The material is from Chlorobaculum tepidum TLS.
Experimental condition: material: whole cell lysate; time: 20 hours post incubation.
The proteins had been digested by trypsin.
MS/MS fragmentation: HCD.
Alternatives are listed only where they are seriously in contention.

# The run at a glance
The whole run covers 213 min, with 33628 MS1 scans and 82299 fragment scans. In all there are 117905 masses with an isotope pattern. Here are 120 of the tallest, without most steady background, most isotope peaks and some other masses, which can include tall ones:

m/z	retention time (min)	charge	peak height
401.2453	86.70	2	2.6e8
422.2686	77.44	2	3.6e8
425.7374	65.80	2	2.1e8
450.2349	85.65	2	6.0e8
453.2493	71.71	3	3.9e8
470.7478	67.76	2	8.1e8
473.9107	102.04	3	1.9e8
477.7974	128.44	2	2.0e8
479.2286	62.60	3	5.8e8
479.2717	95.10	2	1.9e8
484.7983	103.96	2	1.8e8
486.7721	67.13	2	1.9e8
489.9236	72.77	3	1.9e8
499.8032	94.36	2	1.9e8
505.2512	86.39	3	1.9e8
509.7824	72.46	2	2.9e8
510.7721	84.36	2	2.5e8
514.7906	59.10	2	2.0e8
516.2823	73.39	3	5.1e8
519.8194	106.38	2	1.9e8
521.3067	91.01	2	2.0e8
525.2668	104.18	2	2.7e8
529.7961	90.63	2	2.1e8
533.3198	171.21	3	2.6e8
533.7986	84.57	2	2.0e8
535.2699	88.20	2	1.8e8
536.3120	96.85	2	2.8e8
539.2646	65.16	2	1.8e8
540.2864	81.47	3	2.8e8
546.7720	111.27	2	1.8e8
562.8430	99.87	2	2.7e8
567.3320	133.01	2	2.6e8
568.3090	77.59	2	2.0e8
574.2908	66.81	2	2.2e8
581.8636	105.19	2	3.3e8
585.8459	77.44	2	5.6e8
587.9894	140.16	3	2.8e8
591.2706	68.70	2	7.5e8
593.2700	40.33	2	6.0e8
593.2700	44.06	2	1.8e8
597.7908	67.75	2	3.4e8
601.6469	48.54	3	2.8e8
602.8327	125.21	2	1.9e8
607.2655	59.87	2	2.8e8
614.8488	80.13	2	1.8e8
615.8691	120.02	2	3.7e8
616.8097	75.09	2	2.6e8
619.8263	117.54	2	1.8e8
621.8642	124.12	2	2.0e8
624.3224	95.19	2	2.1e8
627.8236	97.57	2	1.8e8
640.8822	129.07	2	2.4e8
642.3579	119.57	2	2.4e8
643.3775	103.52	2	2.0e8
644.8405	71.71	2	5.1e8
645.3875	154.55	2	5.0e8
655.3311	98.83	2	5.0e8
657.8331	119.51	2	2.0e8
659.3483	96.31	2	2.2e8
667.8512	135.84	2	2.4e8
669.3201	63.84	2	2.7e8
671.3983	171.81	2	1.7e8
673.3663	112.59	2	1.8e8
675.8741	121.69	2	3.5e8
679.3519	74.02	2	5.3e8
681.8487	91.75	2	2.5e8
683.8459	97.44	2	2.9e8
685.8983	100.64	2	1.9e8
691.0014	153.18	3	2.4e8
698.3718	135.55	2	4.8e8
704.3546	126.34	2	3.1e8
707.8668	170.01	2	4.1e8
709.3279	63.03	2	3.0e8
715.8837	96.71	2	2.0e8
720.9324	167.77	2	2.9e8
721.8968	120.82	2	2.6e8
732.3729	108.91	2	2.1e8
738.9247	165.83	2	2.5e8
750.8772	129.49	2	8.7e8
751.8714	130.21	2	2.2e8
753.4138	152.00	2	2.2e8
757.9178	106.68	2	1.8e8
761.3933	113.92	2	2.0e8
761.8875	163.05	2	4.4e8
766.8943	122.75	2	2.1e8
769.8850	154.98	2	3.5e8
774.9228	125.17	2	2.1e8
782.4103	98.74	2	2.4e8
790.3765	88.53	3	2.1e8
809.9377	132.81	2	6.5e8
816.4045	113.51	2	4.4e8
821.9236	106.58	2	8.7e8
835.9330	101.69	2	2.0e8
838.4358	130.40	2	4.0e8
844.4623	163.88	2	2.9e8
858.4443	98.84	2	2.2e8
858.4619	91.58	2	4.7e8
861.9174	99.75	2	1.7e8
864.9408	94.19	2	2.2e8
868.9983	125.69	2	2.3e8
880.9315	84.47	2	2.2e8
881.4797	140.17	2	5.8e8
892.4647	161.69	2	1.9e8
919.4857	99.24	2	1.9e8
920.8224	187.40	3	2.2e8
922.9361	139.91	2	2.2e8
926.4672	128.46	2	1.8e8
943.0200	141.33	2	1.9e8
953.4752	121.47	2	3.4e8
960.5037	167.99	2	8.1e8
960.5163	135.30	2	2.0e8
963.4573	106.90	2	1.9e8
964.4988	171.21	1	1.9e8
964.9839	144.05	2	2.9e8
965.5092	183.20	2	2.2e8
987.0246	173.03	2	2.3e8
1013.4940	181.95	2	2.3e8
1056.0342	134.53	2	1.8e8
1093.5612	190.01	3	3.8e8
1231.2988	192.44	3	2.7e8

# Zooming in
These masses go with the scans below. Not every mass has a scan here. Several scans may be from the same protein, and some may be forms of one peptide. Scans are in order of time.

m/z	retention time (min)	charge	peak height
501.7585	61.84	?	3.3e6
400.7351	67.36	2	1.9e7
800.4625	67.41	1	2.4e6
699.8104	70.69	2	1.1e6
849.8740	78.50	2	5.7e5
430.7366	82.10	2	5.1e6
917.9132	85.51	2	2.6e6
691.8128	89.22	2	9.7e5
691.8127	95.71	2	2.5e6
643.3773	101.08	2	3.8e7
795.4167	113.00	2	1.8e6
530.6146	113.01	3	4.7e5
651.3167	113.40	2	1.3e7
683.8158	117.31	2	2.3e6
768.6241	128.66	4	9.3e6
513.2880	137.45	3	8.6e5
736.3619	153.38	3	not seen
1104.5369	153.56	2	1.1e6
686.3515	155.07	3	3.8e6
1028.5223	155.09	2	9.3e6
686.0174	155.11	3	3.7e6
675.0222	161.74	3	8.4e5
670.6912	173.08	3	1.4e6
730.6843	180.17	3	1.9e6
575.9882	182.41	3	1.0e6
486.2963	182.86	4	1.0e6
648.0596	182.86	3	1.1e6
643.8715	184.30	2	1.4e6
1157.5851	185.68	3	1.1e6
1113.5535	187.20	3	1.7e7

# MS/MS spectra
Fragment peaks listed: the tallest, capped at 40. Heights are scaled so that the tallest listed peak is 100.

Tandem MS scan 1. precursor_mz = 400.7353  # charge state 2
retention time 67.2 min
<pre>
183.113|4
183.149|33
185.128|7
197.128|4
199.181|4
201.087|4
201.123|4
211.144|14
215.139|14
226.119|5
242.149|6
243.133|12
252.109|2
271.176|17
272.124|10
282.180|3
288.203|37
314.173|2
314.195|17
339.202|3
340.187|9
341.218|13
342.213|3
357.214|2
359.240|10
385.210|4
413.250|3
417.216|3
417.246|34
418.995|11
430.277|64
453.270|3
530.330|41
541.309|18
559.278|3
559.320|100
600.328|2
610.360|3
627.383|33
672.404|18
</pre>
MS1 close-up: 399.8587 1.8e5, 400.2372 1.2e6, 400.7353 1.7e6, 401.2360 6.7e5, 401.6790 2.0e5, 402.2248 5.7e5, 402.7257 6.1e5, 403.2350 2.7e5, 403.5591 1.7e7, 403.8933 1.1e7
Ranking:
  GAIEAAIR, probability 0.99
From: Aspartyl/glutamyl-tRNA(Asn/Gln) amidotransferase subunit B (gatB, Q8KAE8)
Fragment ions:
<pre>
183.113|4 "?"
183.149|33 "?"
185.128|7 "internal AI"
197.128|4 "?"
199.181|4 "?"
201.087|4 "internal EA"
201.123|4 "?"
211.144|14 "?"
215.139|14 "internal IE-CO"
226.119|5 "?"
242.149|6 "b3"
243.133|12 "internal IE"
252.109|2 "?"
271.176|17 "y2-NH3"
272.124|10 "internal EAA"
282.180|3 "?"
288.203|37 "y2"
314.173|2 "internal AIE"
314.195|17 "?"
339.202|3 "?"
340.187|9 "?"
341.218|13 "?"
342.213|3 "y3-NH3"
357.214|2 "?"
359.240|10 "y3"
385.210|4 "internal AIEA"
413.250|3 "y4-NH3"
417.216|3 "?"
417.246|34 "?"
418.995|11 "?"
430.277|64 "y4"
453.270|3 "?"
530.330|41 "?"
541.309|18 "y5-H2O"
559.278|3 "?"
559.320|100 "y5"
600.328|2 "?"
610.360|3 "?"
627.383|33 "?"
672.404|18 "y6"
</pre>

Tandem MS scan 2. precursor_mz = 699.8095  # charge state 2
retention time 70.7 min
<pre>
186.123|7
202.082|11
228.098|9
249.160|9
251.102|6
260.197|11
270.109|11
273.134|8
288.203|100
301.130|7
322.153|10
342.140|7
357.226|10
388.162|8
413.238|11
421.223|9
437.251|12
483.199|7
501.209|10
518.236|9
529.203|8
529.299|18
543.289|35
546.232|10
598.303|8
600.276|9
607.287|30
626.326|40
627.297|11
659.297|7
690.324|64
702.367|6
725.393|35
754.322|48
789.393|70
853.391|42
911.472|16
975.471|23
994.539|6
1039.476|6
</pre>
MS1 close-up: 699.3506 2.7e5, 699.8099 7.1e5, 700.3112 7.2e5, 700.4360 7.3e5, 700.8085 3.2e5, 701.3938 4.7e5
Ranking:
  ASSNWVM(ox)GEVM(ox)R, probability 0.99
From: Aspartyl/glutamyl-tRNA(Asn/Gln) amidotransferase subunit B (gatB, Q8KAE8)
Fragment ions:
<pre>
186.123|7 "?"
202.082|11 "?"
228.098|9 "b3-H2O"
249.160|9 "?"
251.102|6 "?"
260.197|11 "?"
270.109|11 "?"
273.134|8 "?"
288.203|100 "?"
301.130|7 "?"
322.153|10 "y2"
342.140|7 "b4-H2O"
357.226|10 "y3-CH4SO"
388.162|8 "internal SNW"
413.238|11 "?"
421.223|9 "y3"
437.251|12 "?"
483.199|7 "?"
501.209|10 "?"
518.236|9 "a5"
529.203|8 "b5-NH3"
529.299|18 "?"
543.289|35 "y5-CH4SO"
546.232|10 "b5"
598.303|8 "?"
600.276|9 "?"
607.287|30 "y5"
626.326|40 "?"
627.297|11 "?"
659.297|7 "?"
690.324|64 "y6-CH4SO"
702.367|6 "?"
725.393|35 "?"
754.322|48 "y6"
789.393|70 "y7-CH4SO"
853.391|42 "y7"
911.472|16 "?"
975.471|23 "y8-CH4SO"
994.539|6 "?"
1039.476|6 "y8"
</pre>

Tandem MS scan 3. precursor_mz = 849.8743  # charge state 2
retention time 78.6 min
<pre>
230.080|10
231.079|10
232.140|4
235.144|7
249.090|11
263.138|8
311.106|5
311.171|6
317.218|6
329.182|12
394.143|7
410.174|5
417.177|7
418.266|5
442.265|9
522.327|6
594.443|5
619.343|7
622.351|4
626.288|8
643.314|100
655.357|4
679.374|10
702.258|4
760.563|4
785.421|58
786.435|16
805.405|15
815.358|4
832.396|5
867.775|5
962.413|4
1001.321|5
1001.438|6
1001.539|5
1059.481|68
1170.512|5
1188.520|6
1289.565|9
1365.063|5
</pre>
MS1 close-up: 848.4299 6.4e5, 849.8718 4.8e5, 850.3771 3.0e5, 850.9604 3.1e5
Ranking:
  VYM(ox)TEPFGDPNQER, probability 0.90
From: 2-amino-4-hydroxy-6-hydroxymethyldihydropteridine pyrophosphokinase (folK, Q8KB53)
Fragment ions:
<pre>
230.080|10 "?"
231.079|10 "internal M(ox)T-H2O"
232.140|4 "?"
235.144|7 "a2"
249.090|11 "internal M(ox)T"
263.138|8 "b2"
311.106|5 "internal YM(ox)"
311.171|6 "?"
317.218|6 "?"
329.182|12 "?"
394.143|7 "?"
410.174|5 "b3"
417.177|7 "internal PFGD"
418.266|5 "?"
442.265|9 "?"
522.327|6 "?"
594.443|5 "?"
619.343|7 "?"
622.351|4 "?"
626.288|8 "y5-NH3"
643.314|100 "y5"
655.357|4 "?"
679.374|10 "?"
702.258|4 "?"
760.563|4 "?"
785.421|58 "?"
786.435|16 "?"
805.405|15 "?"
815.358|4 "y7"
832.396|5 "?"
867.775|5 "?"
962.413|4 "?"
1001.321|5 "?"
1001.438|6 "?"
1001.539|5 "?"
1059.481|68 "y9"
1170.512|5 "y10-H2O"
1188.520|6 "y10"
1289.565|9 "y11"
1365.063|5 "?"
</pre>

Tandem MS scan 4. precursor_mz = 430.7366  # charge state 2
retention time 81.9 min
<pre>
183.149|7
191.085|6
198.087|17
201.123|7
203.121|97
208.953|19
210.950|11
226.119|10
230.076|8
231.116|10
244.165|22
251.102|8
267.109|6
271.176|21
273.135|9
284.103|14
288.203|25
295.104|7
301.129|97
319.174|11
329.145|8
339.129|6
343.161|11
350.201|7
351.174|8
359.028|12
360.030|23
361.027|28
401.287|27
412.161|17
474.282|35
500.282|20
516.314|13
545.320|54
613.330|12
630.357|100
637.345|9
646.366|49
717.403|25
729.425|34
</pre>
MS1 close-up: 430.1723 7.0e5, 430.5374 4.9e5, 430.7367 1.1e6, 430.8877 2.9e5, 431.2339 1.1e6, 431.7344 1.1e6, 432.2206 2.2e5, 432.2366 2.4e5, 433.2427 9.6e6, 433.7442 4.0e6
Ranking:
  MVNDILR, probability 0.99
From: Aspartyl/glutamyl-tRNA(Asn/Gln) amidotransferase subunit B (gatB, Q8KAE8)
Fragment ions:
<pre>
183.149|7 "?"
191.085|6 "?"
198.087|17 "?"
201.123|7 "?"
203.121|97 "a2"
208.953|19 "?"
210.950|11 "?"
226.119|10 "?"
230.076|8 "?"
231.116|10 "b2"
244.165|22 "?"
251.102|8 "?"
267.109|6 "?"
271.176|21 "y2-NH3"
273.135|9 "?"
284.103|14 "?"
288.203|25 "y2"
295.104|7 "?"
301.129|97 "?"
319.174|11 "?"
329.145|8 "internal VND"
339.129|6 "?"
343.161|11 "internal NDI"
350.201|7 "?"
351.174|8 "?"
359.028|12 "?"
360.030|23 "?"
361.027|28 "?"
401.287|27 "y3"
412.161|17 "?"
474.282|35 "?"
500.282|20 "?"
516.314|13 "y4"
545.320|54 "?"
613.330|12 "y5-NH3"
630.357|100 "y5"
637.345|9 "?"
646.366|49 "?"
717.403|25 "?"
729.425|34 "y6"
</pre>
Likely co-fragmented peptide: GSATAWLR [z=2] - 474.282 y3, 545.320 y4, 646.366 y5, 717.403 y6

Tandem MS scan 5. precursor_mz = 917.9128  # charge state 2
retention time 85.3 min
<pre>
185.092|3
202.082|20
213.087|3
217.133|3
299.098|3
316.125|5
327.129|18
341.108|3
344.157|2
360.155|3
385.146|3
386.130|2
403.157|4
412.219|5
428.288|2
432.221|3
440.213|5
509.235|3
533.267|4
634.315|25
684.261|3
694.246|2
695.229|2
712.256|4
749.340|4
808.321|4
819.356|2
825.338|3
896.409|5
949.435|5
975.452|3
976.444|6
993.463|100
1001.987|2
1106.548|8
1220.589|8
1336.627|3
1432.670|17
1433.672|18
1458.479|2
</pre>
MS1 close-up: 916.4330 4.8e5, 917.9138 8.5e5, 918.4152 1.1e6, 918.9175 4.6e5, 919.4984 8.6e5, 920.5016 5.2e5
Ranking:
  SNNSPDNIPFDTTQER, probability 0.99
From: Bacteriochlorophyll synthase, 34 kDa subunit (chlG, Q8KCY7)
Fragment ions:
<pre>
185.092|3 "internal SP"
202.082|20 "b2"
213.087|3 "internal PD"
217.133|3 "?"
299.098|3 "b3-NH3"
316.125|5 "b3"
327.129|18 "internal PDN"
341.108|3 "?"
344.157|2 "?"
360.155|3 "internal PFD"
385.146|3 "b4-H2O"
386.130|2 "b4-NH3"
403.157|4 "b4"
412.219|5 "?"
428.288|2 "?"
432.221|3 "y3"
440.213|5 "internal PDNI"
509.235|3 "?"
533.267|4 "y4"
634.315|25 "y5"
684.261|3 "?"
694.246|2 "?"
695.229|2 "?"
712.256|4 "b7-NH3"
749.340|4 "y6"
808.321|4 "?"
819.356|2 "?"
825.338|3 "b8-NH3"
896.409|5 "y7"
949.435|5 "?"
975.452|3 "y8-H2O"
976.444|6 "y8-NH3"
993.463|100 "y8"
1001.987|2 "?"
1106.548|8 "y9"
1220.589|8 "y10"
1336.627|3 "?"
1432.670|17 "y12"
1433.672|18 "y12 M+1"
1458.479|2 "?"
</pre>

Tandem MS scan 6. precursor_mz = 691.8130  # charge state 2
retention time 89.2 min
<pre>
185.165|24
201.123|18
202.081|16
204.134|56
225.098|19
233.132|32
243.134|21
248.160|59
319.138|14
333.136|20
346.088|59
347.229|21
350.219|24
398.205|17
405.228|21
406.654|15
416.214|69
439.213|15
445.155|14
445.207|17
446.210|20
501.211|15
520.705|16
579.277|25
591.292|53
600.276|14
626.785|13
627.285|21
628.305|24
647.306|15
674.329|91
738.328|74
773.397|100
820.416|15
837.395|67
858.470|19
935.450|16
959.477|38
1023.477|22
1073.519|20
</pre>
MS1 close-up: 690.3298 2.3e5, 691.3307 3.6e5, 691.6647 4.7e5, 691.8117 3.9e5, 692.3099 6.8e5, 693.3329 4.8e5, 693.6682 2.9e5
Relative to scan 2, the neutral mass is about 15.99 Da lighter. Shifted by that mass: that scan's y3 to 405.228, y5 to 591.292, y6 to 738.328, y7 to 837.395, y8 to 1023.477.
Ranking:
  ASSNWVM(ox)GEVMR, probability 0.90
From: Aspartyl/glutamyl-tRNA(Asn/Gln) amidotransferase subunit B (gatB, Q8KAE8)
Fragment ions:
<pre>
185.165|24 "?"
201.123|18 "?"
202.081|16 "?"
204.134|56 "?"
225.098|19 "?"
233.132|32 "?"
243.134|21 "?"
248.160|59 "?"
319.138|14 "?"
333.136|20 "?"
346.088|59 "?"
347.229|21 "?"
350.219|24 "?"
398.205|17 "?"
405.228|21 "y3"
406.654|15 "?"
416.214|69 "?"
439.213|15 "?"
445.155|14 "?"
445.207|17 "?"
446.210|20 "?"
501.211|15 "?"
520.705|16 "?"
579.277|25 "?"
591.292|53 "y5"
600.276|14 "?"
626.785|13 "?"
627.285|21 "b6-H2O"
628.305|24 "?"
647.306|15 "?"
674.329|91 "y6-CH4SO"
738.328|74 "y6"
773.397|100 "y7-CH4SO"
820.416|15 "?"
837.395|67 "y7"
858.470|19 "?"
935.450|16 "?"
959.477|38 "y8-CH4SO"
1023.477|22 "y8"
1073.519|20 "y9-CH4SO"
</pre>
Likely co-fragmented peptide: LVHSSESHM(ox)IDLQYPDGK [z=3] - 204.134 y2, 350.219 b3, 416.214 y4, 579.277 y5, 820.416 y7, 935.450 y8

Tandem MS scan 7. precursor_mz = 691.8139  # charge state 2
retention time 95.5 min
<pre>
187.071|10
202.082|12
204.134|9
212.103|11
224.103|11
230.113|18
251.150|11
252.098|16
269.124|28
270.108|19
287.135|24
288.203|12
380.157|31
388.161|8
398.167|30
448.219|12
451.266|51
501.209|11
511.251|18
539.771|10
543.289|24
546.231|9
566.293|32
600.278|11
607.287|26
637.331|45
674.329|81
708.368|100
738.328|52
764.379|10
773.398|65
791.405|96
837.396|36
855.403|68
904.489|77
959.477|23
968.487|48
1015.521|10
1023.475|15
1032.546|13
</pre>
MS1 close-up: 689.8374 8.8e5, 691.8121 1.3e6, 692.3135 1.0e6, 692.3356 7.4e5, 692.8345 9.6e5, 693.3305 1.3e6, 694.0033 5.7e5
Same precursor as scan 6, but 6 min later. A modification may sit on another residue here, which would move the fragments between the two sites. Recurring here: scan 6's y6, y7 and y8.
Ranking:
  ASSNWVMGEVM(ox)R, probability 0.90
From: Aspartyl/glutamyl-tRNA(Asn/Gln) amidotransferase subunit B (gatB, Q8KAE8)
Fragment ions:
<pre>
187.071|10 "?"
202.082|12 "?"
204.134|9 "?"
212.103|11 "?"
224.103|11 "?"
230.113|18 "?"
251.150|11 "?"
252.098|16 "?"
269.124|28 "?"
270.108|19 "?"
287.135|24 "?"
288.203|12 "?"
380.157|31 "?"
388.161|8 "?"
398.167|30 "?"
448.219|12 "?"
451.266|51 "?"
501.209|11 "?"
511.251|18 "?"
539.771|10 "?"
543.289|24 "y5-CH4SO"
546.231|9 "b5"
566.293|32 "?"
600.278|11 "?"
607.287|26 "y5"
637.331|45 "?"
674.329|81 "y6-CH4SO"
708.368|100 "?"
738.328|52 "y6"
764.379|10 "?"
773.398|65 "y7-CH4SO"
791.405|96 "?"
837.396|36 "y7"
855.403|68 "?"
904.489|77 "?"
959.477|23 "y8-CH4SO"
968.487|48 "?"
1015.521|10 "?"
1023.475|15 "y8"
1032.546|13 "?"
</pre>
Likely co-fragmented peptide: EGTQLM(ox)AADYLR [z=2] - 187.071 b2, 288.203 y2, 451.266 y3, 566.293 y4, 637.331 y5, 708.368 y6, 855.403 y7, 968.487 y8

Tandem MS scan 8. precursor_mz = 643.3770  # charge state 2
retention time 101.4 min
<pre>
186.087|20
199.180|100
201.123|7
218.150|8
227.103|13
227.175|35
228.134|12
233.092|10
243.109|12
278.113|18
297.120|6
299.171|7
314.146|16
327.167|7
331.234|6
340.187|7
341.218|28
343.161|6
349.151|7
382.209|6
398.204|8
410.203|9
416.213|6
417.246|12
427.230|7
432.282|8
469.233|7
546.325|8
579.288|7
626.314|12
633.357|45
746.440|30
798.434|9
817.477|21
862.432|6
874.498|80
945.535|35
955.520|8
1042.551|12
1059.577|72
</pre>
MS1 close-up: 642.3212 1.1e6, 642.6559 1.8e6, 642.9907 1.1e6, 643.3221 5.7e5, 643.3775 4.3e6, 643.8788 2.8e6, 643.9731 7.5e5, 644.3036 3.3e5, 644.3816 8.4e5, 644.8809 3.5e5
Ranking:
  LINAGAISNTIAK, probability 0.99
From: Aspartyl/glutamyl-tRNA(Asn/Gln) amidotransferase subunit B (gatB, Q8KAE8)
Fragment ions:
<pre>
186.087|20 "internal NA"
199.180|100 "a2"
201.123|7 "y2-NH3"
218.150|8 "y2"
227.103|13 "?"
227.175|35 "b2"
228.134|12 "internal IN"
233.092|10 "?"
243.109|12 "internal NAG"
278.113|18 "?"
297.120|6 "?"
299.171|7 "internal INA"
314.146|16 "internal NAGA"
327.167|7 "?"
331.234|6 "y3"
340.187|7 "?"
341.218|28 "b3"
343.161|6 "?"
349.151|7 "?"
382.209|6 "?"
398.204|8 "?"
410.203|9 "?"
416.213|6 "internal ISNT"
417.246|12 "?"
427.230|7 "?"
432.282|8 "y4"
469.233|7 "?"
546.325|8 "y5"
579.288|7 "?"
626.314|12 "?"
633.357|45 "y6"
746.440|30 "y7"
798.434|9 "?"
817.477|21 "y8"
862.432|6 "?"
874.498|80 "y9"
945.535|35 "y10"
955.520|8 "b10"
1042.551|12 "y11-NH3"
1059.577|72 "y11"
</pre>

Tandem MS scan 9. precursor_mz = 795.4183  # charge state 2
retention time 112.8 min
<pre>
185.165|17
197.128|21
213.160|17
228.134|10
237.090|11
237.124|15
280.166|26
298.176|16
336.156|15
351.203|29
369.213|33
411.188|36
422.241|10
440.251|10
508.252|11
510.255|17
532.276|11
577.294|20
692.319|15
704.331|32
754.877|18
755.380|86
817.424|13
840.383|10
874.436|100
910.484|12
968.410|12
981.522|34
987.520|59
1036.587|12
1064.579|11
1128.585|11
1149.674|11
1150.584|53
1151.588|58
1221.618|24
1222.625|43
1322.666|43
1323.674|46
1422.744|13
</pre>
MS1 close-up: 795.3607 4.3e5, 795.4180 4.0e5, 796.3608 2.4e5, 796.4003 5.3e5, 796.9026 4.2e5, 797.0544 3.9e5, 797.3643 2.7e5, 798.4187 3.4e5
Ranking:
  APVTAYIGIGSNVGDR, probability 0.90
From: 2-amino-4-hydroxy-6-hydroxymethyldihydropteridine pyrophosphokinase (folK, Q8KB53)
Fragment ions:
<pre>
185.165|17 "?"
197.128|21 "?"
213.160|17 "?"
228.134|10 "internal GIG"
237.090|11 "?"
237.124|15 "?"
280.166|26 "internal PVT-H2O"
298.176|16 "internal PVT"
336.156|15 "internal TAY"
351.203|29 "b4-H2O"
369.213|33 "b4"
411.188|36 "?"
422.241|10 "b5-H2O"
440.251|10 "b5"
508.252|11 "?"
510.255|17 "?"
532.276|11 "internal PVTAY"
577.294|20 "?"
692.319|15 "?"
704.331|32 "y7"
754.877|18 "?"
755.380|86 "?"
817.424|13 "?"
840.383|10 "?"
874.436|100 "y9"
910.484|12 "?"
968.410|12 "?"
981.522|34 "?"
987.520|59 "y10"
1036.587|12 "?"
1064.579|11 "?"
1128.585|11 "?"
1149.674|11 "?"
1150.584|53 "y11"
1151.588|58 "y11 M+1"
1221.618|24 "y12"
1222.625|43 "?"
1322.666|43 "y13"
1323.674|46 "y13 M+1"
1422.744|13 "?"
</pre>

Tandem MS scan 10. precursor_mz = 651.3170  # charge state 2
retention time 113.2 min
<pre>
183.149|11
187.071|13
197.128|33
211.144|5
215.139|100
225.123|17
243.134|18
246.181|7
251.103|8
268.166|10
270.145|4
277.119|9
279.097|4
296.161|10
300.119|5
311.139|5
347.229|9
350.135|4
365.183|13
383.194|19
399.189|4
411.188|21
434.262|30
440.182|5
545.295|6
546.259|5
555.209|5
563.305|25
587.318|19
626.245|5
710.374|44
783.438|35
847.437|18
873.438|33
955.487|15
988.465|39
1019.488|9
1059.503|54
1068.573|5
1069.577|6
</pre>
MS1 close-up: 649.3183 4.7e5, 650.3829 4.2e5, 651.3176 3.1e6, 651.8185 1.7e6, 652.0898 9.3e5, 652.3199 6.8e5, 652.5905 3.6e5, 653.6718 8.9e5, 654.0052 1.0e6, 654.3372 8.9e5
Ranking:
  ELADYFESTVK, probability 0.99
From: Aspartyl/glutamyl-tRNA(Asn/Gln) amidotransferase subunit B (gatB, Q8KAE8)
Fragment ions:
<pre>
183.149|11 "?"
187.071|13 "internal AD"
197.128|33 "?"
211.144|5 "?"
215.139|100 "a2"
225.123|17 "b2-H2O"
243.134|18 "b2"
246.181|7 "y2"
251.103|8 "internal DY-CO"
268.166|10 "?"
270.145|4 "?"
277.119|9 "internal FE"
279.097|4 "internal DY"
296.161|10 "b3-H2O"
300.119|5 "?"
311.139|5 "internal YF"
347.229|9 "y3"
350.135|4 "internal ADY"
365.183|13 "?"
383.194|19 "?"
399.189|4 "?"
411.188|21 "b4-H2O"
434.262|30 "y4"
440.182|5 "internal YFE"
545.295|6 "y5-H2O"
546.259|5 "?"
555.209|5 "internal DYFE"
563.305|25 "y5"
587.318|19 "?"
626.245|5 "?"
710.374|44 "y6"
783.438|35 "?"
847.437|18 "?"
873.438|33 "y7"
955.487|15 "?"
988.465|39 "y8"
1019.488|9 "?"
1059.503|54 "y9"
1068.573|5 "?"
1069.577|6 "?"
</pre>

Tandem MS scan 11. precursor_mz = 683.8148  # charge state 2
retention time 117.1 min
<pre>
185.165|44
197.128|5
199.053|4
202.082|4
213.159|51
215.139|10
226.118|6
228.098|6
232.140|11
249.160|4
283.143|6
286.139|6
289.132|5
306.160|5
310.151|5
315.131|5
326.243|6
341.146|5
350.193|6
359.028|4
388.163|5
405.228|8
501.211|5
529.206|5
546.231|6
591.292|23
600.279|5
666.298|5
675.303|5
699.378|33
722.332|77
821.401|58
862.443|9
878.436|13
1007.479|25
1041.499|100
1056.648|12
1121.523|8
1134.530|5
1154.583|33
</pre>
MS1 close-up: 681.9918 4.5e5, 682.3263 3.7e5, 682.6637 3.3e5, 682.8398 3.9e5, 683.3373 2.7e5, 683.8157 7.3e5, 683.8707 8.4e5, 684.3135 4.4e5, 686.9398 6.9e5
Compared with scan 6, this peptide measures about 16.00 Da lighter. Recurring here: that scan's y3 and y5. Shifted by that mass: scan 6's y6 to 722.332, y7 to 821.401, y8 to 1007.479.
Ranking:
  ASSNWVMGEVMR, probability 0.99
From: Aspartyl/glutamyl-tRNA(Asn/Gln) amidotransferase subunit B (gatB, Q8KAE8)
Fragment ions:
<pre>
185.165|44 "?"
197.128|5 "?"
199.053|4 "?"
202.082|4 "?"
213.159|51 "?"
215.139|10 "?"
226.118|6 "?"
228.098|6 "b3-H2O"
232.140|11 "?"
249.160|4 "?"
283.143|6 "?"
286.139|6 "internal GEV"
289.132|5 "y2-NH3"
306.160|5 "y2"
310.151|5 "?"
315.131|5 "?"
326.243|6 "?"
341.146|5 "?"
350.193|6 "?"
359.028|4 "?"
388.163|5 "internal SNW"
405.228|8 "y3"
501.211|5 "?"
529.206|5 "b5-NH3"
546.231|6 "b5"
591.292|23 "y5"
600.279|5 "?"
666.298|5 "?"
675.303|5 "parent-NH3++"
699.378|33 "?"
722.332|77 "y6"
821.401|58 "y7"
862.443|9 "?"
878.436|13 "?"
1007.479|25 "y8"
1041.499|100 "?"
1056.648|12 "?"
1121.523|8 "y9"
1134.530|5 "?"
1154.583|33 "?"
</pre>

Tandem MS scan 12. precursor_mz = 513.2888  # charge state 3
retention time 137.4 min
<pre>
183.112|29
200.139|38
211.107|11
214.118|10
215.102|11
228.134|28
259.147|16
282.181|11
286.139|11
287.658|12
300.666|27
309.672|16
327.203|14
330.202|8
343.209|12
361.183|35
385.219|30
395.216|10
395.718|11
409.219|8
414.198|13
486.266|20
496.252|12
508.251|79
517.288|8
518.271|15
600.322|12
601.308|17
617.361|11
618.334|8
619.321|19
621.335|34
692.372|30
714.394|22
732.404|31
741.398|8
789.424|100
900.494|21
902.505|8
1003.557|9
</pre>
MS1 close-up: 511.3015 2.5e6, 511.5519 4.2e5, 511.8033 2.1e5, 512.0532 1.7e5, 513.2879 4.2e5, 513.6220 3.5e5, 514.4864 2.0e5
Ranking:
  QVGIHTLPAIFGER, probability 0.99
From: Bacteriochlorophyll synthase, 34 kDa subunit (chlG, Q8KCY7)
Fragment ions:
<pre>
183.112|29 "?"
200.139|38 "a2"
211.107|11 "b2-NH3"
214.118|10 "?"
215.102|11 "?"
228.134|28 "b2"
259.147|16 "b5-H2O++"
282.181|11 "internal LPA"
286.139|11 "?"
287.658|12 "?"
300.666|27 "?"
309.672|16 "b6-H2O++"
327.203|14 "?"
330.202|8 "?"
343.209|12 "?"
361.183|35 "y3"
385.219|30 "?"
395.216|10 "y7++"
395.718|11 "?"
409.219|8 "internal GIHT"
414.198|13 "?"
486.266|20 "?"
496.252|12 "?"
508.251|79 "y4"
517.288|8 "b5-H2O"
518.271|15 "b5-NH3"
600.322|12 "?"
601.308|17 "?"
617.361|11 "?"
618.334|8 "b6-H2O"
619.321|19 "b6-NH3"
621.335|34 "y5"
692.372|30 "y6"
714.394|22 "?"
732.404|31 "b7-NH3"
741.398|8 "?"
789.424|100 "y7"
900.494|21 "b9-NH3"
902.505|8 "y8"
1003.557|9 "y9"
</pre>

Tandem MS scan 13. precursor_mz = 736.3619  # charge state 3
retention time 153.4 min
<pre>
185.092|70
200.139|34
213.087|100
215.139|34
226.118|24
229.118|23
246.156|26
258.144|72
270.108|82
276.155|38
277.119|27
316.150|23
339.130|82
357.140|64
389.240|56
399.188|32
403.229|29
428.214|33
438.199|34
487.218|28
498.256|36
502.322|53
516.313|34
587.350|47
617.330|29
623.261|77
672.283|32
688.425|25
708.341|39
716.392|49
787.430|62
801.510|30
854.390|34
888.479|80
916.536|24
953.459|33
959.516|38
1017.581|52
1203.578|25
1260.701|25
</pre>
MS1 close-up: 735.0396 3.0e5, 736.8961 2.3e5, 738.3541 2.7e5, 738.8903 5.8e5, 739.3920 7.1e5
Ranking:
  QVFEIMQQDEATAEAIVER, probability 0.99
From: Aspartyl/glutamyl-tRNA(Asn/Gln) amidotransferase subunit B (gatB, Q8KAE8)
Fragment ions:
<pre>
185.092|70 "?"
200.139|34 "a2"
213.087|100 "?"
215.139|34 "?"
226.118|24 "?"
229.118|23 "?"
246.156|26 "?"
258.144|72 "?"
270.108|82 "?"
276.155|38 "?"
277.119|27 "?"
316.150|23 "?"
339.130|82 "?"
357.140|64 "?"
389.240|56 "?"
399.188|32 "?"
403.229|29 "y3"
428.214|33 "?"
438.199|34 "?"
487.218|28 "b4-NH3"
498.256|36 "?"
502.322|53 "?"
516.313|34 "y4"
587.350|47 "y5"
617.330|29 "b5"
623.261|77 "?"
672.283|32 "?"
688.425|25 "?"
708.341|39 "?"
716.392|49 "y6"
787.430|62 "y7"
801.510|30 "?"
854.390|34 "?"
888.479|80 "y8"
916.536|24 "?"
953.459|33 "?"
959.516|38 "y9"
1017.581|52 "?"
1203.578|25 "y11"
1260.701|25 "?"
</pre>

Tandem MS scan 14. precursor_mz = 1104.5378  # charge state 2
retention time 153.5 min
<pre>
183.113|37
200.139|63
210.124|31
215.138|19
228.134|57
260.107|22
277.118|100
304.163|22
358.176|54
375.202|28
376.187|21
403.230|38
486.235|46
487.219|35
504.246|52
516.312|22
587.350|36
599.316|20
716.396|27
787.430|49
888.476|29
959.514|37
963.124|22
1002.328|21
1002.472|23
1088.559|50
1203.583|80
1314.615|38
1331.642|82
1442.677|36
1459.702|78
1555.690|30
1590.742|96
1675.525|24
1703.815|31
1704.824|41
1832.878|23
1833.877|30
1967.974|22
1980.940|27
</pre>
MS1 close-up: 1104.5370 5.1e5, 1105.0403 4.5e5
Ranking:
  QVFEIMQQDEATAEAIVER picked at isotope +1, probability 0.99
From: Aspartyl/glutamyl-tRNA(Asn/Gln) amidotransferase subunit B (gatB, Q8KAE8)
Fragment ions:
<pre>
183.113|37 "?"
200.139|63 "a2"
210.124|31 "b2-H2O"
215.138|19 "?"
228.134|57 "b2"
260.107|22 "internal MQ"
277.118|100 "internal FE"
304.163|22 "y2"
358.176|54 "b3-NH3"
375.202|28 "b3"
376.187|21 "internal VFE"
403.230|38 "y3"
486.235|46 "b4-H2O"
487.219|35 "b4-NH3"
504.246|52 "b4"
516.312|22 "y4"
587.350|36 "y5"
599.316|20 "b5-H2O"
716.396|27 "y6"
787.430|49 "y7"
888.476|29 "y8"
959.514|37 "y9"
963.124|22 "?"
1002.328|21 "?"
1002.472|23 "?"
1088.559|50 "y10"
1203.583|80 "y11"
1314.615|38 "y12-NH3"
1331.642|82 "y12"
1442.677|36 "y13-NH3"
1459.702|78 "y13"
1555.690|30 "?"
1590.742|96 "y14"
1675.525|24 "?"
1703.815|31 "y15"
1704.824|41 "y15 M+1"
1832.878|23 "y16"
1833.877|30 "y16 M+1"
1967.974|22 "?"
1980.940|27 "?"
</pre>

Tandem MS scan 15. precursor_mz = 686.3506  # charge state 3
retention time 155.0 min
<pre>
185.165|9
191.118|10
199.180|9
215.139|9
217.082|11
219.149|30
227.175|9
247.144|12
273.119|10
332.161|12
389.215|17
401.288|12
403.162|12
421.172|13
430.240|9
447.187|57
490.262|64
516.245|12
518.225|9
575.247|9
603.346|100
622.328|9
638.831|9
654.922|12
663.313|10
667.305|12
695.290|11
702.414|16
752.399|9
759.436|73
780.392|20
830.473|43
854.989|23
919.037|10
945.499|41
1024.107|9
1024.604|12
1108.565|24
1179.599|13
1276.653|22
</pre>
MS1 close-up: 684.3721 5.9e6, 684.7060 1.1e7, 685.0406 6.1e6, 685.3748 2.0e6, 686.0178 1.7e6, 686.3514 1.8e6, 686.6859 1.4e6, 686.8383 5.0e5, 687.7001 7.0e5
Ranking:
  FVSEFGIPAYDAGVITVDR picked at isotope +1, probability 0.99
From: Aspartyl/glutamyl-tRNA(Asn/Gln) amidotransferase subunit B (gatB, Q8KAE8)
Fragment ions:
<pre>
185.165|9 "?"
191.118|10 "?"
199.180|9 "?"
215.139|9 "internal IT"
217.082|11 "internal SE"
219.149|30 "a2"
227.175|9 "?"
247.144|12 "b2"
273.119|10 "y2-NH3"
332.161|12 "internal PAY"
389.215|17 "y3"
401.288|12 "?"
403.162|12 "?"
421.172|13 "internal SEFG"
430.240|9 "?"
447.187|57 "internal PAYD"
490.262|64 "y4"
516.245|12 "?"
518.225|9 "internal PAYDA"
575.247|9 "internal PAYDAG"
603.346|100 "y5"
622.328|9 "?"
638.831|9 "y12++"
654.922|12 "?"
663.313|10 "?"
667.305|12 "b6"
695.290|11 "?"
702.414|16 "y6"
752.399|9 "a7"
759.436|73 "y7"
780.392|20 "b7"
830.473|43 "y8"
854.989|23 "?"
919.037|10 "?"
945.499|41 "y9"
1024.107|9 "?"
1024.604|12 "?"
1108.565|24 "y10"
1179.599|13 "y11"
1276.653|22 "y12"
</pre>

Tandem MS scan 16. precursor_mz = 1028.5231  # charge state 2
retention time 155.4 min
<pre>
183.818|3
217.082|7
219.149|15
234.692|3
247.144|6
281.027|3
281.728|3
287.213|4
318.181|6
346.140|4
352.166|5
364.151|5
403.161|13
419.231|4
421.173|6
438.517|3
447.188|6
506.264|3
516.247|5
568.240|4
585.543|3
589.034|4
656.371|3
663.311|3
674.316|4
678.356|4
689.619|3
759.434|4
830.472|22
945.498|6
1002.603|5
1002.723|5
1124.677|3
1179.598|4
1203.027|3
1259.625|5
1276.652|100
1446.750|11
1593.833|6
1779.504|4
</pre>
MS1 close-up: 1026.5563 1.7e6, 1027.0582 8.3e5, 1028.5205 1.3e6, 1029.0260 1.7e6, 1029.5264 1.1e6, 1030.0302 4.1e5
Ranking:
  FVSEFGIPAYDAGVITVDR, probability 0.90
From: Aspartyl/glutamyl-tRNA(Asn/Gln) amidotransferase subunit B (gatB, Q8KAE8)
Fragment ions:
<pre>
183.818|3 "?"
217.082|7 "internal SE"
219.149|15 "a2"
234.692|3 "?"
247.144|6 "b2"
281.027|3 "?"
281.728|3 "?"
287.213|4 "?"
318.181|6 "internal FGI"
346.140|4 "internal SEF-H2O"
352.166|5 "?"
364.151|5 "internal SEF"
403.161|13 "?"
419.231|4 "?"
421.173|6 "internal SEFG"
438.517|3 "?"
447.188|6 "internal PAYD"
506.264|3 "?"
516.247|5 "?"
568.240|4 "?"
585.543|3 "?"
589.034|4 "?"
656.371|3 "?"
663.311|3 "?"
674.316|4 "?"
678.356|4 "?"
689.619|3 "?"
759.434|4 "y7"
830.472|22 "y8"
945.498|6 "y9"
1002.603|5 "?"
1002.723|5 "?"
1124.677|3 "?"
1179.598|4 "y11"
1203.027|3 "?"
1259.625|5 "y12-NH3"
1276.652|100 "y12"
1446.750|11 "y14"
1593.833|6 "y15"
1779.504|4 "?"
</pre>

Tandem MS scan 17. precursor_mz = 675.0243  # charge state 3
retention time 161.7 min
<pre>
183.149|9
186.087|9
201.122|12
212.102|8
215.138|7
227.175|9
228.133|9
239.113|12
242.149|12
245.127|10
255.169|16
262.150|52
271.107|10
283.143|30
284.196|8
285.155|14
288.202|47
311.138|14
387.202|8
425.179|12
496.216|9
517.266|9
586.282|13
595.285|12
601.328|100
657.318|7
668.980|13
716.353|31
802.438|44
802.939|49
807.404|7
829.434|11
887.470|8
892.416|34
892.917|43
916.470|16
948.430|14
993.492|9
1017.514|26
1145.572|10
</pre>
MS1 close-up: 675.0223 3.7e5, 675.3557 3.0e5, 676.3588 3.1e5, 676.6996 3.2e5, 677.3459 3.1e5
Ranking:
  YFNAVIAVQTSLDPTDLR, probability 0.99
From: 2-amino-4-hydroxy-6-hydroxymethyldihydropteridine pyrophosphokinase (folK, Q8KB53)
Fragment ions:
<pre>
183.149|9 "?"
186.087|9 "internal NA"
201.122|12 "internal SL"
212.102|8 "?"
215.138|7 "?"
227.175|9 "?"
228.133|9 "internal VQ"
239.113|12 "?"
242.149|12 "?"
245.127|10 "?"
255.169|16 "?"
262.150|52 "?"
271.107|10 "?"
283.143|30 "a2"
284.196|8 "internal AVI"
285.155|14 "internal NAV"
288.202|47 "y2"
311.138|14 "b2"
387.202|8 "?"
425.179|12 "b3"
496.216|9 "b4"
517.266|9 "?"
586.282|13 "?"
595.285|12 "b5"
601.328|100 "y5"
657.318|7 "?"
668.980|13 "?"
716.353|31 "y6"
802.438|44 "?"
802.939|49 "?"
807.404|7 "?"
829.434|11 "y7"
887.470|8 "?"
892.416|34 "?"
892.917|43 "?"
916.470|16 "y8"
948.430|14 "?"
993.492|9 "?"
1017.514|26 "y9"
1145.572|10 "y10"
</pre>

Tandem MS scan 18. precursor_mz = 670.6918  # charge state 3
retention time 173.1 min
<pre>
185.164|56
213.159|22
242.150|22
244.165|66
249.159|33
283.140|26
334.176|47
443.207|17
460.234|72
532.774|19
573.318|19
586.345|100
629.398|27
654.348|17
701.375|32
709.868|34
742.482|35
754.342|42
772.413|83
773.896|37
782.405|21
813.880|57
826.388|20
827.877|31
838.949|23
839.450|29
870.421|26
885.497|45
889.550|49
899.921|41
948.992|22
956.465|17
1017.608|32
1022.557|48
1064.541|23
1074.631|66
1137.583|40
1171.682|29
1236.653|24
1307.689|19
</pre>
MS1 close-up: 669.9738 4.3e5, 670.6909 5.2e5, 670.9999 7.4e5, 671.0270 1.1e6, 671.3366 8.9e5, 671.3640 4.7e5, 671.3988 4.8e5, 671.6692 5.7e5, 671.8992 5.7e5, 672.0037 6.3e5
Ranking:
  LGYLQQAVDHLAQLPGMR, probability 0.99
From: 2-amino-4-hydroxy-6-hydroxymethyldihydropteridine pyrophosphokinase (folK, Q8KB53)
Fragment ions:
<pre>
185.164|56 "?"
213.159|22 "?"
242.150|22 "internal LQ"
244.165|66 "?"
249.159|33 "?"
283.140|26 "?"
334.176|47 "b3"
443.207|17 "y4-NH3"
460.234|72 "y4"
532.774|19 "?"
573.318|19 "y5"
586.345|100 "?"
629.398|27 "?"
654.348|17 "y12++"
701.375|32 "y6"
709.868|34 "y13-NH3++"
742.482|35 "?"
754.342|42 "?"
772.413|83 "y7"
773.896|37 "y14-NH3++"
782.405|21 "y14++"
813.880|57 "?"
826.388|20 "?"
827.877|31 "?"
838.949|23 "y15++"
839.450|29 "y15++ M+1"
870.421|26 "?"
885.497|45 "y8"
889.550|49 "?"
899.921|41 "?"
948.992|22 "y17++"
956.465|17 "?"
1017.608|32 "?"
1022.557|48 "y9"
1064.541|23 "?"
1074.631|66 "?"
1137.583|40 "y10"
1171.682|29 "?"
1236.653|24 "y11"
1307.689|19 "y12"
</pre>
Likely co-fragmented peptide: VAPGGAFLVEILR [z=2] - 629.398 y5, 742.482 y6, 889.550 y7, 1017.608 y9, 1074.631 y10, 1171.682 y11

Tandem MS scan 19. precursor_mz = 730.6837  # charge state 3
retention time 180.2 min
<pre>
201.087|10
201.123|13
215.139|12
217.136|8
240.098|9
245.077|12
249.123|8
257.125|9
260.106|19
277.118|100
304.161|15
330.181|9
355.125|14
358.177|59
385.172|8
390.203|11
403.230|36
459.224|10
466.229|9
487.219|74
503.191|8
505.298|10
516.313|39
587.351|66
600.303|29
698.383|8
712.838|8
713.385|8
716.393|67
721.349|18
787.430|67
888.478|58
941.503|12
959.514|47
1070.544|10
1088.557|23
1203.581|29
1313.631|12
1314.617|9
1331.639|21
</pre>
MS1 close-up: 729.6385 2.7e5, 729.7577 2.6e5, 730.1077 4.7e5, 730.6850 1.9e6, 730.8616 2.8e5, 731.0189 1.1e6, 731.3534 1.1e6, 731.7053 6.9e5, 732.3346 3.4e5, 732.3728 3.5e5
Compared with scan 13, the neutral mass is about 17.03 Da lighter. Recurring here: that scan's y3, y4, y5, y6, y7, y8, y9 and y11. Moved by the same mass: scan 13's b5 to 600.303.
Ranking:
  (pyro)-QVFEIMQQDEATAEAIVER, probability 0.99
From: Aspartyl/glutamyl-tRNA(Asn/Gln) amidotransferase subunit B (gatB, Q8KAE8)
Fragment ions:
<pre>
201.087|10 "internal EA"
201.123|13 "?"
215.139|12 "?"
217.136|8 "?"
240.098|9 "?"
245.077|12 "internal DE"
249.123|8 "internal FE-CO"
257.125|9 "internal QQ"
260.106|19 "internal MQ"
277.118|100 "internal FE"
304.161|15 "y2"
330.181|9 "a3"
355.125|14 "?"
358.177|59 "b3"
385.172|8 "?"
390.203|11 "internal FEI"
403.230|36 "y3"
459.224|10 "a4"
466.229|9 "?"
487.219|74 "b4"
503.191|8 "internal MQQD"
505.298|10 "?"
516.313|39 "y4"
587.351|66 "y5"
600.303|29 "b5"
698.383|8 "y6-H2O"
712.838|8 "?"
713.385|8 "?"
716.393|67 "y6"
721.349|18 "y13-H2O++"
787.430|67 "y7"
888.478|58 "y8"
941.503|12 "y9-H2O"
959.514|47 "y9"
1070.544|10 "y10-H2O"
1088.557|23 "y10"
1203.581|29 "y11"
1313.631|12 "y12-H2O"
1314.617|9 "y12-NH3"
1331.639|21 "y12"
</pre>

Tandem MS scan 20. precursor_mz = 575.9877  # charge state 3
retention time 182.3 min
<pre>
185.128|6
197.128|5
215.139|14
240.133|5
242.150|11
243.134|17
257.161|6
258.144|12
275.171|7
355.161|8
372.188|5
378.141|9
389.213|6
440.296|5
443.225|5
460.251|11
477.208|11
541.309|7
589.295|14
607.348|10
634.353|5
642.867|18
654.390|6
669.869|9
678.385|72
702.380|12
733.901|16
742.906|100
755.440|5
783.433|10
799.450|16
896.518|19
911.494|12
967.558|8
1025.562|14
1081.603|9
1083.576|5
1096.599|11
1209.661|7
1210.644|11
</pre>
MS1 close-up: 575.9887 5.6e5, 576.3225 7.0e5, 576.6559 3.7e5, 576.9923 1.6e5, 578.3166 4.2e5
Ranking:
  GAIEAAIREILEANQK, probability 0.99
From: Aspartyl/glutamyl-tRNA(Asn/Gln) amidotransferase subunit B (gatB, Q8KAE8)
Fragment ions:
<pre>
185.128|6 "internal AI"
197.128|5 "?"
215.139|14 "internal IE-CO"
240.133|5 "?"
242.150|11 "b3"
243.134|17 "internal IE"
257.161|6 "y2-H2O"
258.144|12 "y2-NH3"
275.171|7 "y2"
355.161|8 "?"
372.188|5 "y3-NH3"
378.141|9 "?"
389.213|6 "y3"
440.296|5 "?"
443.225|5 "y4-NH3"
460.251|11 "y4"
477.208|11 "?"
541.309|7 "?"
589.295|14 "y5"
607.348|10 "y10++"
634.353|5 "y11-NH3++"
642.867|18 "y11++"
654.390|6 "?"
669.869|9 "y12-NH3++"
678.385|72 "y12++"
702.380|12 "y6"
733.901|16 "y13-H2O++"
742.906|100 "y13++"
755.440|5 "?"
783.433|10 "?"
799.450|16 "y14++"
896.518|19 "?"
911.494|12 "b9"
967.558|8 "?"
1025.562|14 "?"
1081.603|9 "?"
1083.576|5 "y9-NH3"
1096.599|11 "?"
1209.661|7 "?"
1210.644|11 "?"
</pre>

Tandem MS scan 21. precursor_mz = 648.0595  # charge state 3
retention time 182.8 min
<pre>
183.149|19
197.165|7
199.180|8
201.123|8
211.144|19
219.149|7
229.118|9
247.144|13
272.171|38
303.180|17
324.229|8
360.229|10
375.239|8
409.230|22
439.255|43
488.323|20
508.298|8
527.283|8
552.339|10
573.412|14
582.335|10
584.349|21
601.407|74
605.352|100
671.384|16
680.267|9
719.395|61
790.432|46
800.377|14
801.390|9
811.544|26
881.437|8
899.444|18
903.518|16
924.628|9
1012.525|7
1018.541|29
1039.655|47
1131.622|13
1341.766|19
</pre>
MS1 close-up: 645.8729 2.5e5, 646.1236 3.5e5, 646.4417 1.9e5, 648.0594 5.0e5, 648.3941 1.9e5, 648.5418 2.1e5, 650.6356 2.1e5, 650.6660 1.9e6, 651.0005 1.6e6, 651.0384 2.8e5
Ranking:
  KFVLIPLLDLANPVHPR, probability 0.99
From: 2-amino-4-hydroxy-6-hydroxymethyldihydropteridine pyrophosphokinase (folK, Q8KB53)
Fragment ions:
<pre>
183.149|19 "internal IP-CO"
197.165|7 "?"
199.180|8 "?"
201.123|8 "internal LD-CO"
211.144|19 "internal IP"
219.149|7 "internal FV-CO"
229.118|9 "internal LD"
247.144|13 "internal FV"
272.171|38 "y2"
303.180|17 "y5++"
324.229|8 "internal LIP"
360.229|10 "internal FVL"
375.239|8 "b3"
409.230|22 "y3"
439.255|43 "internal PLLD"
488.323|20 "b4"
508.298|8 "y4"
527.283|8 "?"
552.339|10 "internal PLLDL"
573.412|14 "a5"
582.335|10 "?"
584.349|21 "?"
601.407|74 "b5"
605.352|100 "y5"
671.384|16 "y12++"
680.267|9 "?"
719.395|61 "y6"
790.432|46 "y7"
800.377|14 "?"
801.390|9 "?"
811.544|26 "b7"
881.437|8 "?"
899.444|18 "?"
903.518|16 "y8"
924.628|9 "b8"
1012.525|7 "?"
1018.541|29 "y9"
1039.655|47 "b9"
1131.622|13 "y10"
1341.766|19 "y12"
</pre>

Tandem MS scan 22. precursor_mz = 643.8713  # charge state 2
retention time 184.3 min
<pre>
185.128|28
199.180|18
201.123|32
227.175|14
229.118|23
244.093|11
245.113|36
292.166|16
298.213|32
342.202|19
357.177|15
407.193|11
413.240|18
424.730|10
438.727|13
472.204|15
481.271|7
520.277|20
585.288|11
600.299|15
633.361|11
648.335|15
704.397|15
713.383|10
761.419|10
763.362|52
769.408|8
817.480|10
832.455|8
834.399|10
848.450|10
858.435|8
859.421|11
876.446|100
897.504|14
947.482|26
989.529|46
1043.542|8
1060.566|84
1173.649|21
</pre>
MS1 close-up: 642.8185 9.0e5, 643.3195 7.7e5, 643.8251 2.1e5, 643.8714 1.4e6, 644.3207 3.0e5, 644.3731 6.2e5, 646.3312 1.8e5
Against scan 8, this peptide measures about 0.99 Da heavier. Recurring here: scan 8's b2, y6 and y8. Shifted by that mass: scan 8's b3 to 342.202, y11 to 1060.566.
Ranking:
  LIN(deam)AGAISNTIAK, probability 0.98
From: Aspartyl/glutamyl-tRNA(Asn/Gln) amidotransferase subunit B (gatB, Q8KAE8)
Fragment ions:
<pre>
185.128|28 "?"
199.180|18 "a2"
201.123|32 "y2-NH3"
227.175|14 "b2"
229.118|23 "?"
244.093|11 "internal N(deam)AG"
245.113|36 "?"
292.166|16 "?"
298.213|32 "?"
342.202|19 "b3"
357.177|15 "internal IN(deam)AG"
407.193|11 "?"
413.240|18 "b4"
424.730|10 "?"
438.727|13 "?"
472.204|15 "?"
481.271|7 "?"
520.277|20 "?"
585.288|11 "?"
600.299|15 "?"
633.361|11 "y6"
648.335|15 "?"
704.397|15 "?"
713.383|10 "?"
761.419|10 "?"
763.362|52 "?"
769.408|8 "?"
817.480|10 "y8"
832.455|8 "?"
834.399|10 "?"
848.450|10 "?"
858.435|8 "?"
859.421|11 "?"
876.446|100 "?"
897.504|14 "?"
947.482|26 "?"
989.529|46 "?"
1043.542|8 "y11-NH3"
1060.566|84 "y11"
1173.649|21 "y12"
</pre>

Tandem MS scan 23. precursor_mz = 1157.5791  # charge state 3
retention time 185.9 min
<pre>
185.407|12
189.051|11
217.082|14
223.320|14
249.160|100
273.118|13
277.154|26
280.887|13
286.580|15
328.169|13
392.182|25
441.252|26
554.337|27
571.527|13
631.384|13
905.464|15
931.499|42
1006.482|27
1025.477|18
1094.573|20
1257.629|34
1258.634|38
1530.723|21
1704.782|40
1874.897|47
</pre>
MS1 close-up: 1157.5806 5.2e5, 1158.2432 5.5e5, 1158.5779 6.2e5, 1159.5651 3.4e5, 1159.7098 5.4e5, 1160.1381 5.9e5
Ranking:
  YIDTGGNAPVMLLLHGISSSADYYGPSMSLLAR picked at isotope +1, probability 0.90
From: Lipase, putative (CT1312, Q8KCU8)
Fragment ions:
<pre>
185.407|12 "?"
189.051|11 "?"
217.082|14 "internal DT"
223.320|14 "?"
249.160|100 "a2"
273.118|13 "?"
277.154|26 "b2"
280.887|13 "?"
286.580|15 "?"
328.169|13 "internal PVM"
392.182|25 "b3"
441.252|26 "internal PVML"
554.337|27 "internal PVMLL"
571.527|13 "?"
631.384|13 "?"
905.464|15 "?"
931.499|42 "y9"
1006.482|27 "y19++"
1025.477|18 "?"
1094.573|20 "y10"
1257.629|34 "y11"
1258.634|38 "y11 M+1"
1530.723|21 "y14"
1704.782|40 "y16"
1874.897|47 "y18"
</pre>

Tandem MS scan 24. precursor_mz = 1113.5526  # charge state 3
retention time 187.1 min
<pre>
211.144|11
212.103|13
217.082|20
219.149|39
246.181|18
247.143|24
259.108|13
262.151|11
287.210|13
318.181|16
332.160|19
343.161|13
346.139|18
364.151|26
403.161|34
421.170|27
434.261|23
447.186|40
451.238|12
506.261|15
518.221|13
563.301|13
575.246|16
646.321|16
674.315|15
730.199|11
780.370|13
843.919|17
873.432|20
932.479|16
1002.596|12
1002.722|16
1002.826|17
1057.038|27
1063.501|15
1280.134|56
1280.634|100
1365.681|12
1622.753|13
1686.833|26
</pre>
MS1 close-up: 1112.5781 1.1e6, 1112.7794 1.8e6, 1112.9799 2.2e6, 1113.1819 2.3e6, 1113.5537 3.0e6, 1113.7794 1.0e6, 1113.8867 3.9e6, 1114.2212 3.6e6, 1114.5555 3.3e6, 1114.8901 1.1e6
Against scan 10, the neutral mass is about 2037.02 Da heavier. The peaks in common include that scan's y2, y4, y5 and y7.
Ranking:
  FVSEFGIPAYDAGVITVDRELADYFESTVK, probability 0.60
From: Aspartyl/glutamyl-tRNA(Asn/Gln) amidotransferase subunit B (gatB, Q8KAE8), if the peptide is right
Fragment ions:
<pre>
211.144|11 "?"
212.103|13 "?"
217.082|20 "?"
219.149|39 "a2"
246.181|18 "y2"
247.143|24 "b2"
259.108|13 "?"
262.151|11 "?"
287.210|13 "?"
318.181|16 "internal FGI"
332.160|19 "internal PAY"
343.161|13 "internal DAGV"
346.139|18 "internal SEF-H2O"
364.151|26 "internal SEF"
403.161|34 "?"
421.170|27 "internal SEFG"
434.261|23 "y4"
447.186|40 "internal PAYD"
451.238|12 "?"
506.261|15 "?"
518.221|13 "internal PAYDA"
563.301|13 "y5"
575.246|16 "internal PAYDAG"
646.321|16 "?"
674.315|15 "?"
730.199|11 "?"
780.370|13 "?"
843.919|17 "?"
873.432|20 "y7"
932.479|16 "?"
1002.596|12 "?"
1002.722|16 "?"
1002.826|17 "?"
1057.038|27 "y19++"
1063.501|15 "?"
1280.134|56 "y23++"
1280.634|100 "y23++ M+1"
1365.681|12 "?"
1622.753|13 "?"
1686.833|26 "?"
</pre>

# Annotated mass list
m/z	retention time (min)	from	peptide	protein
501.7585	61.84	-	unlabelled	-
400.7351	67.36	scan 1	GAIEAAIR	gatB
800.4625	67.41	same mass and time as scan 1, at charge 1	GAIEAAIR	gatB
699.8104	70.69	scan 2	ASSNWVM(ox)GEVM(ox)R	gatB
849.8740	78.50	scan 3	VYM(ox)TEPFGDPNQER	folK
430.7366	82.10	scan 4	MVNDILR	gatB
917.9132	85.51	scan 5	SNNSPDNIPFDTTQER	chlG
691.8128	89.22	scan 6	ASSNWVM(ox)GEVMR	gatB
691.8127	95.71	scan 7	ASSNWVMGEVM(ox)R	gatB
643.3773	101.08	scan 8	LINAGAISNTIAK	gatB
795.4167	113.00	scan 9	APVTAYIGIGSNVGDR	folK
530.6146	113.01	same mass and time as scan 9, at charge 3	APVTAYIGIGSNVGDR	folK
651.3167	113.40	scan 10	ELADYFESTVK	gatB
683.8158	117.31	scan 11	ASSNWVMGEVMR	gatB
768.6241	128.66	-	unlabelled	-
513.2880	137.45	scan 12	QVGIHTLPAIFGER	chlG
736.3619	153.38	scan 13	QVFEIMQQDEATAEAIVER	gatB
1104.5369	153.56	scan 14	QVFEIMQQDEATAEAIVER picked at isotope +1	gatB
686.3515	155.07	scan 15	FVSEFGIPAYDAGVITVDR picked at isotope +1	gatB
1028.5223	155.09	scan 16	FVSEFGIPAYDAGVITVDR	gatB
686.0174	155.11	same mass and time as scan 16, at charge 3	FVSEFGIPAYDAGVITVDR	gatB
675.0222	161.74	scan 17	YFNAVIAVQTSLDPTDLR	folK
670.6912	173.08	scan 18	LGYLQQAVDHLAQLPGMR	folK
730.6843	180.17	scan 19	(pyro)-QVFEIMQQDEATAEAIVER	gatB
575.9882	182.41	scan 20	GAIEAAIREILEANQK	gatB
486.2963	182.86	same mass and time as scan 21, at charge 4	KFVLIPLLDLANPVHPR	folK
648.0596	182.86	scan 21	KFVLIPLLDLANPVHPR	folK
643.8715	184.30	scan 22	LIN(deam)AGAISNTIAK	gatB
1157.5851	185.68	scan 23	YIDTGGNAPVMLLLHGISSSADYYGPSMSLLAR picked at isotope +1	Lipase, putative (Q8KCU8)
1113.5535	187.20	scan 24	FVSEFGIPAYDAGVITVDRELADYFESTVK (uncertain)	gatB, if the peptide is right

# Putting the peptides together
- Scans 1, 2, 4, 6, 7, 8, 10, 11, 13, 14, 15, 16, 19, 20 and 22: 8 peptides of Aspartyl/glutamyl-tRNA(Asn/Gln) amidotransferase subunit B (gatB, Q8KAE8). These scans cover residues 304-333, 340-351, 376-407, 417-432 and 464-470 of its 475 residues. Scan 24 may belong here too.
- Scans 3, 9, 17, 18 and 21: 5 peptides of 2-amino-4-hydroxy-6-hydroxymethyldihydropteridine pyrophosphokinase (folK, Q8KB53). These scans cover residues 2-35, 42-73 and 125-141 of its 171 residues.
- Scans 5 and 12: 2 peptides of Bacteriochlorophyll synthase, 34 kDa subunit (chlG, Q8KCY7). These scans cover residues 38-53 and 272-285 of its 367 residues.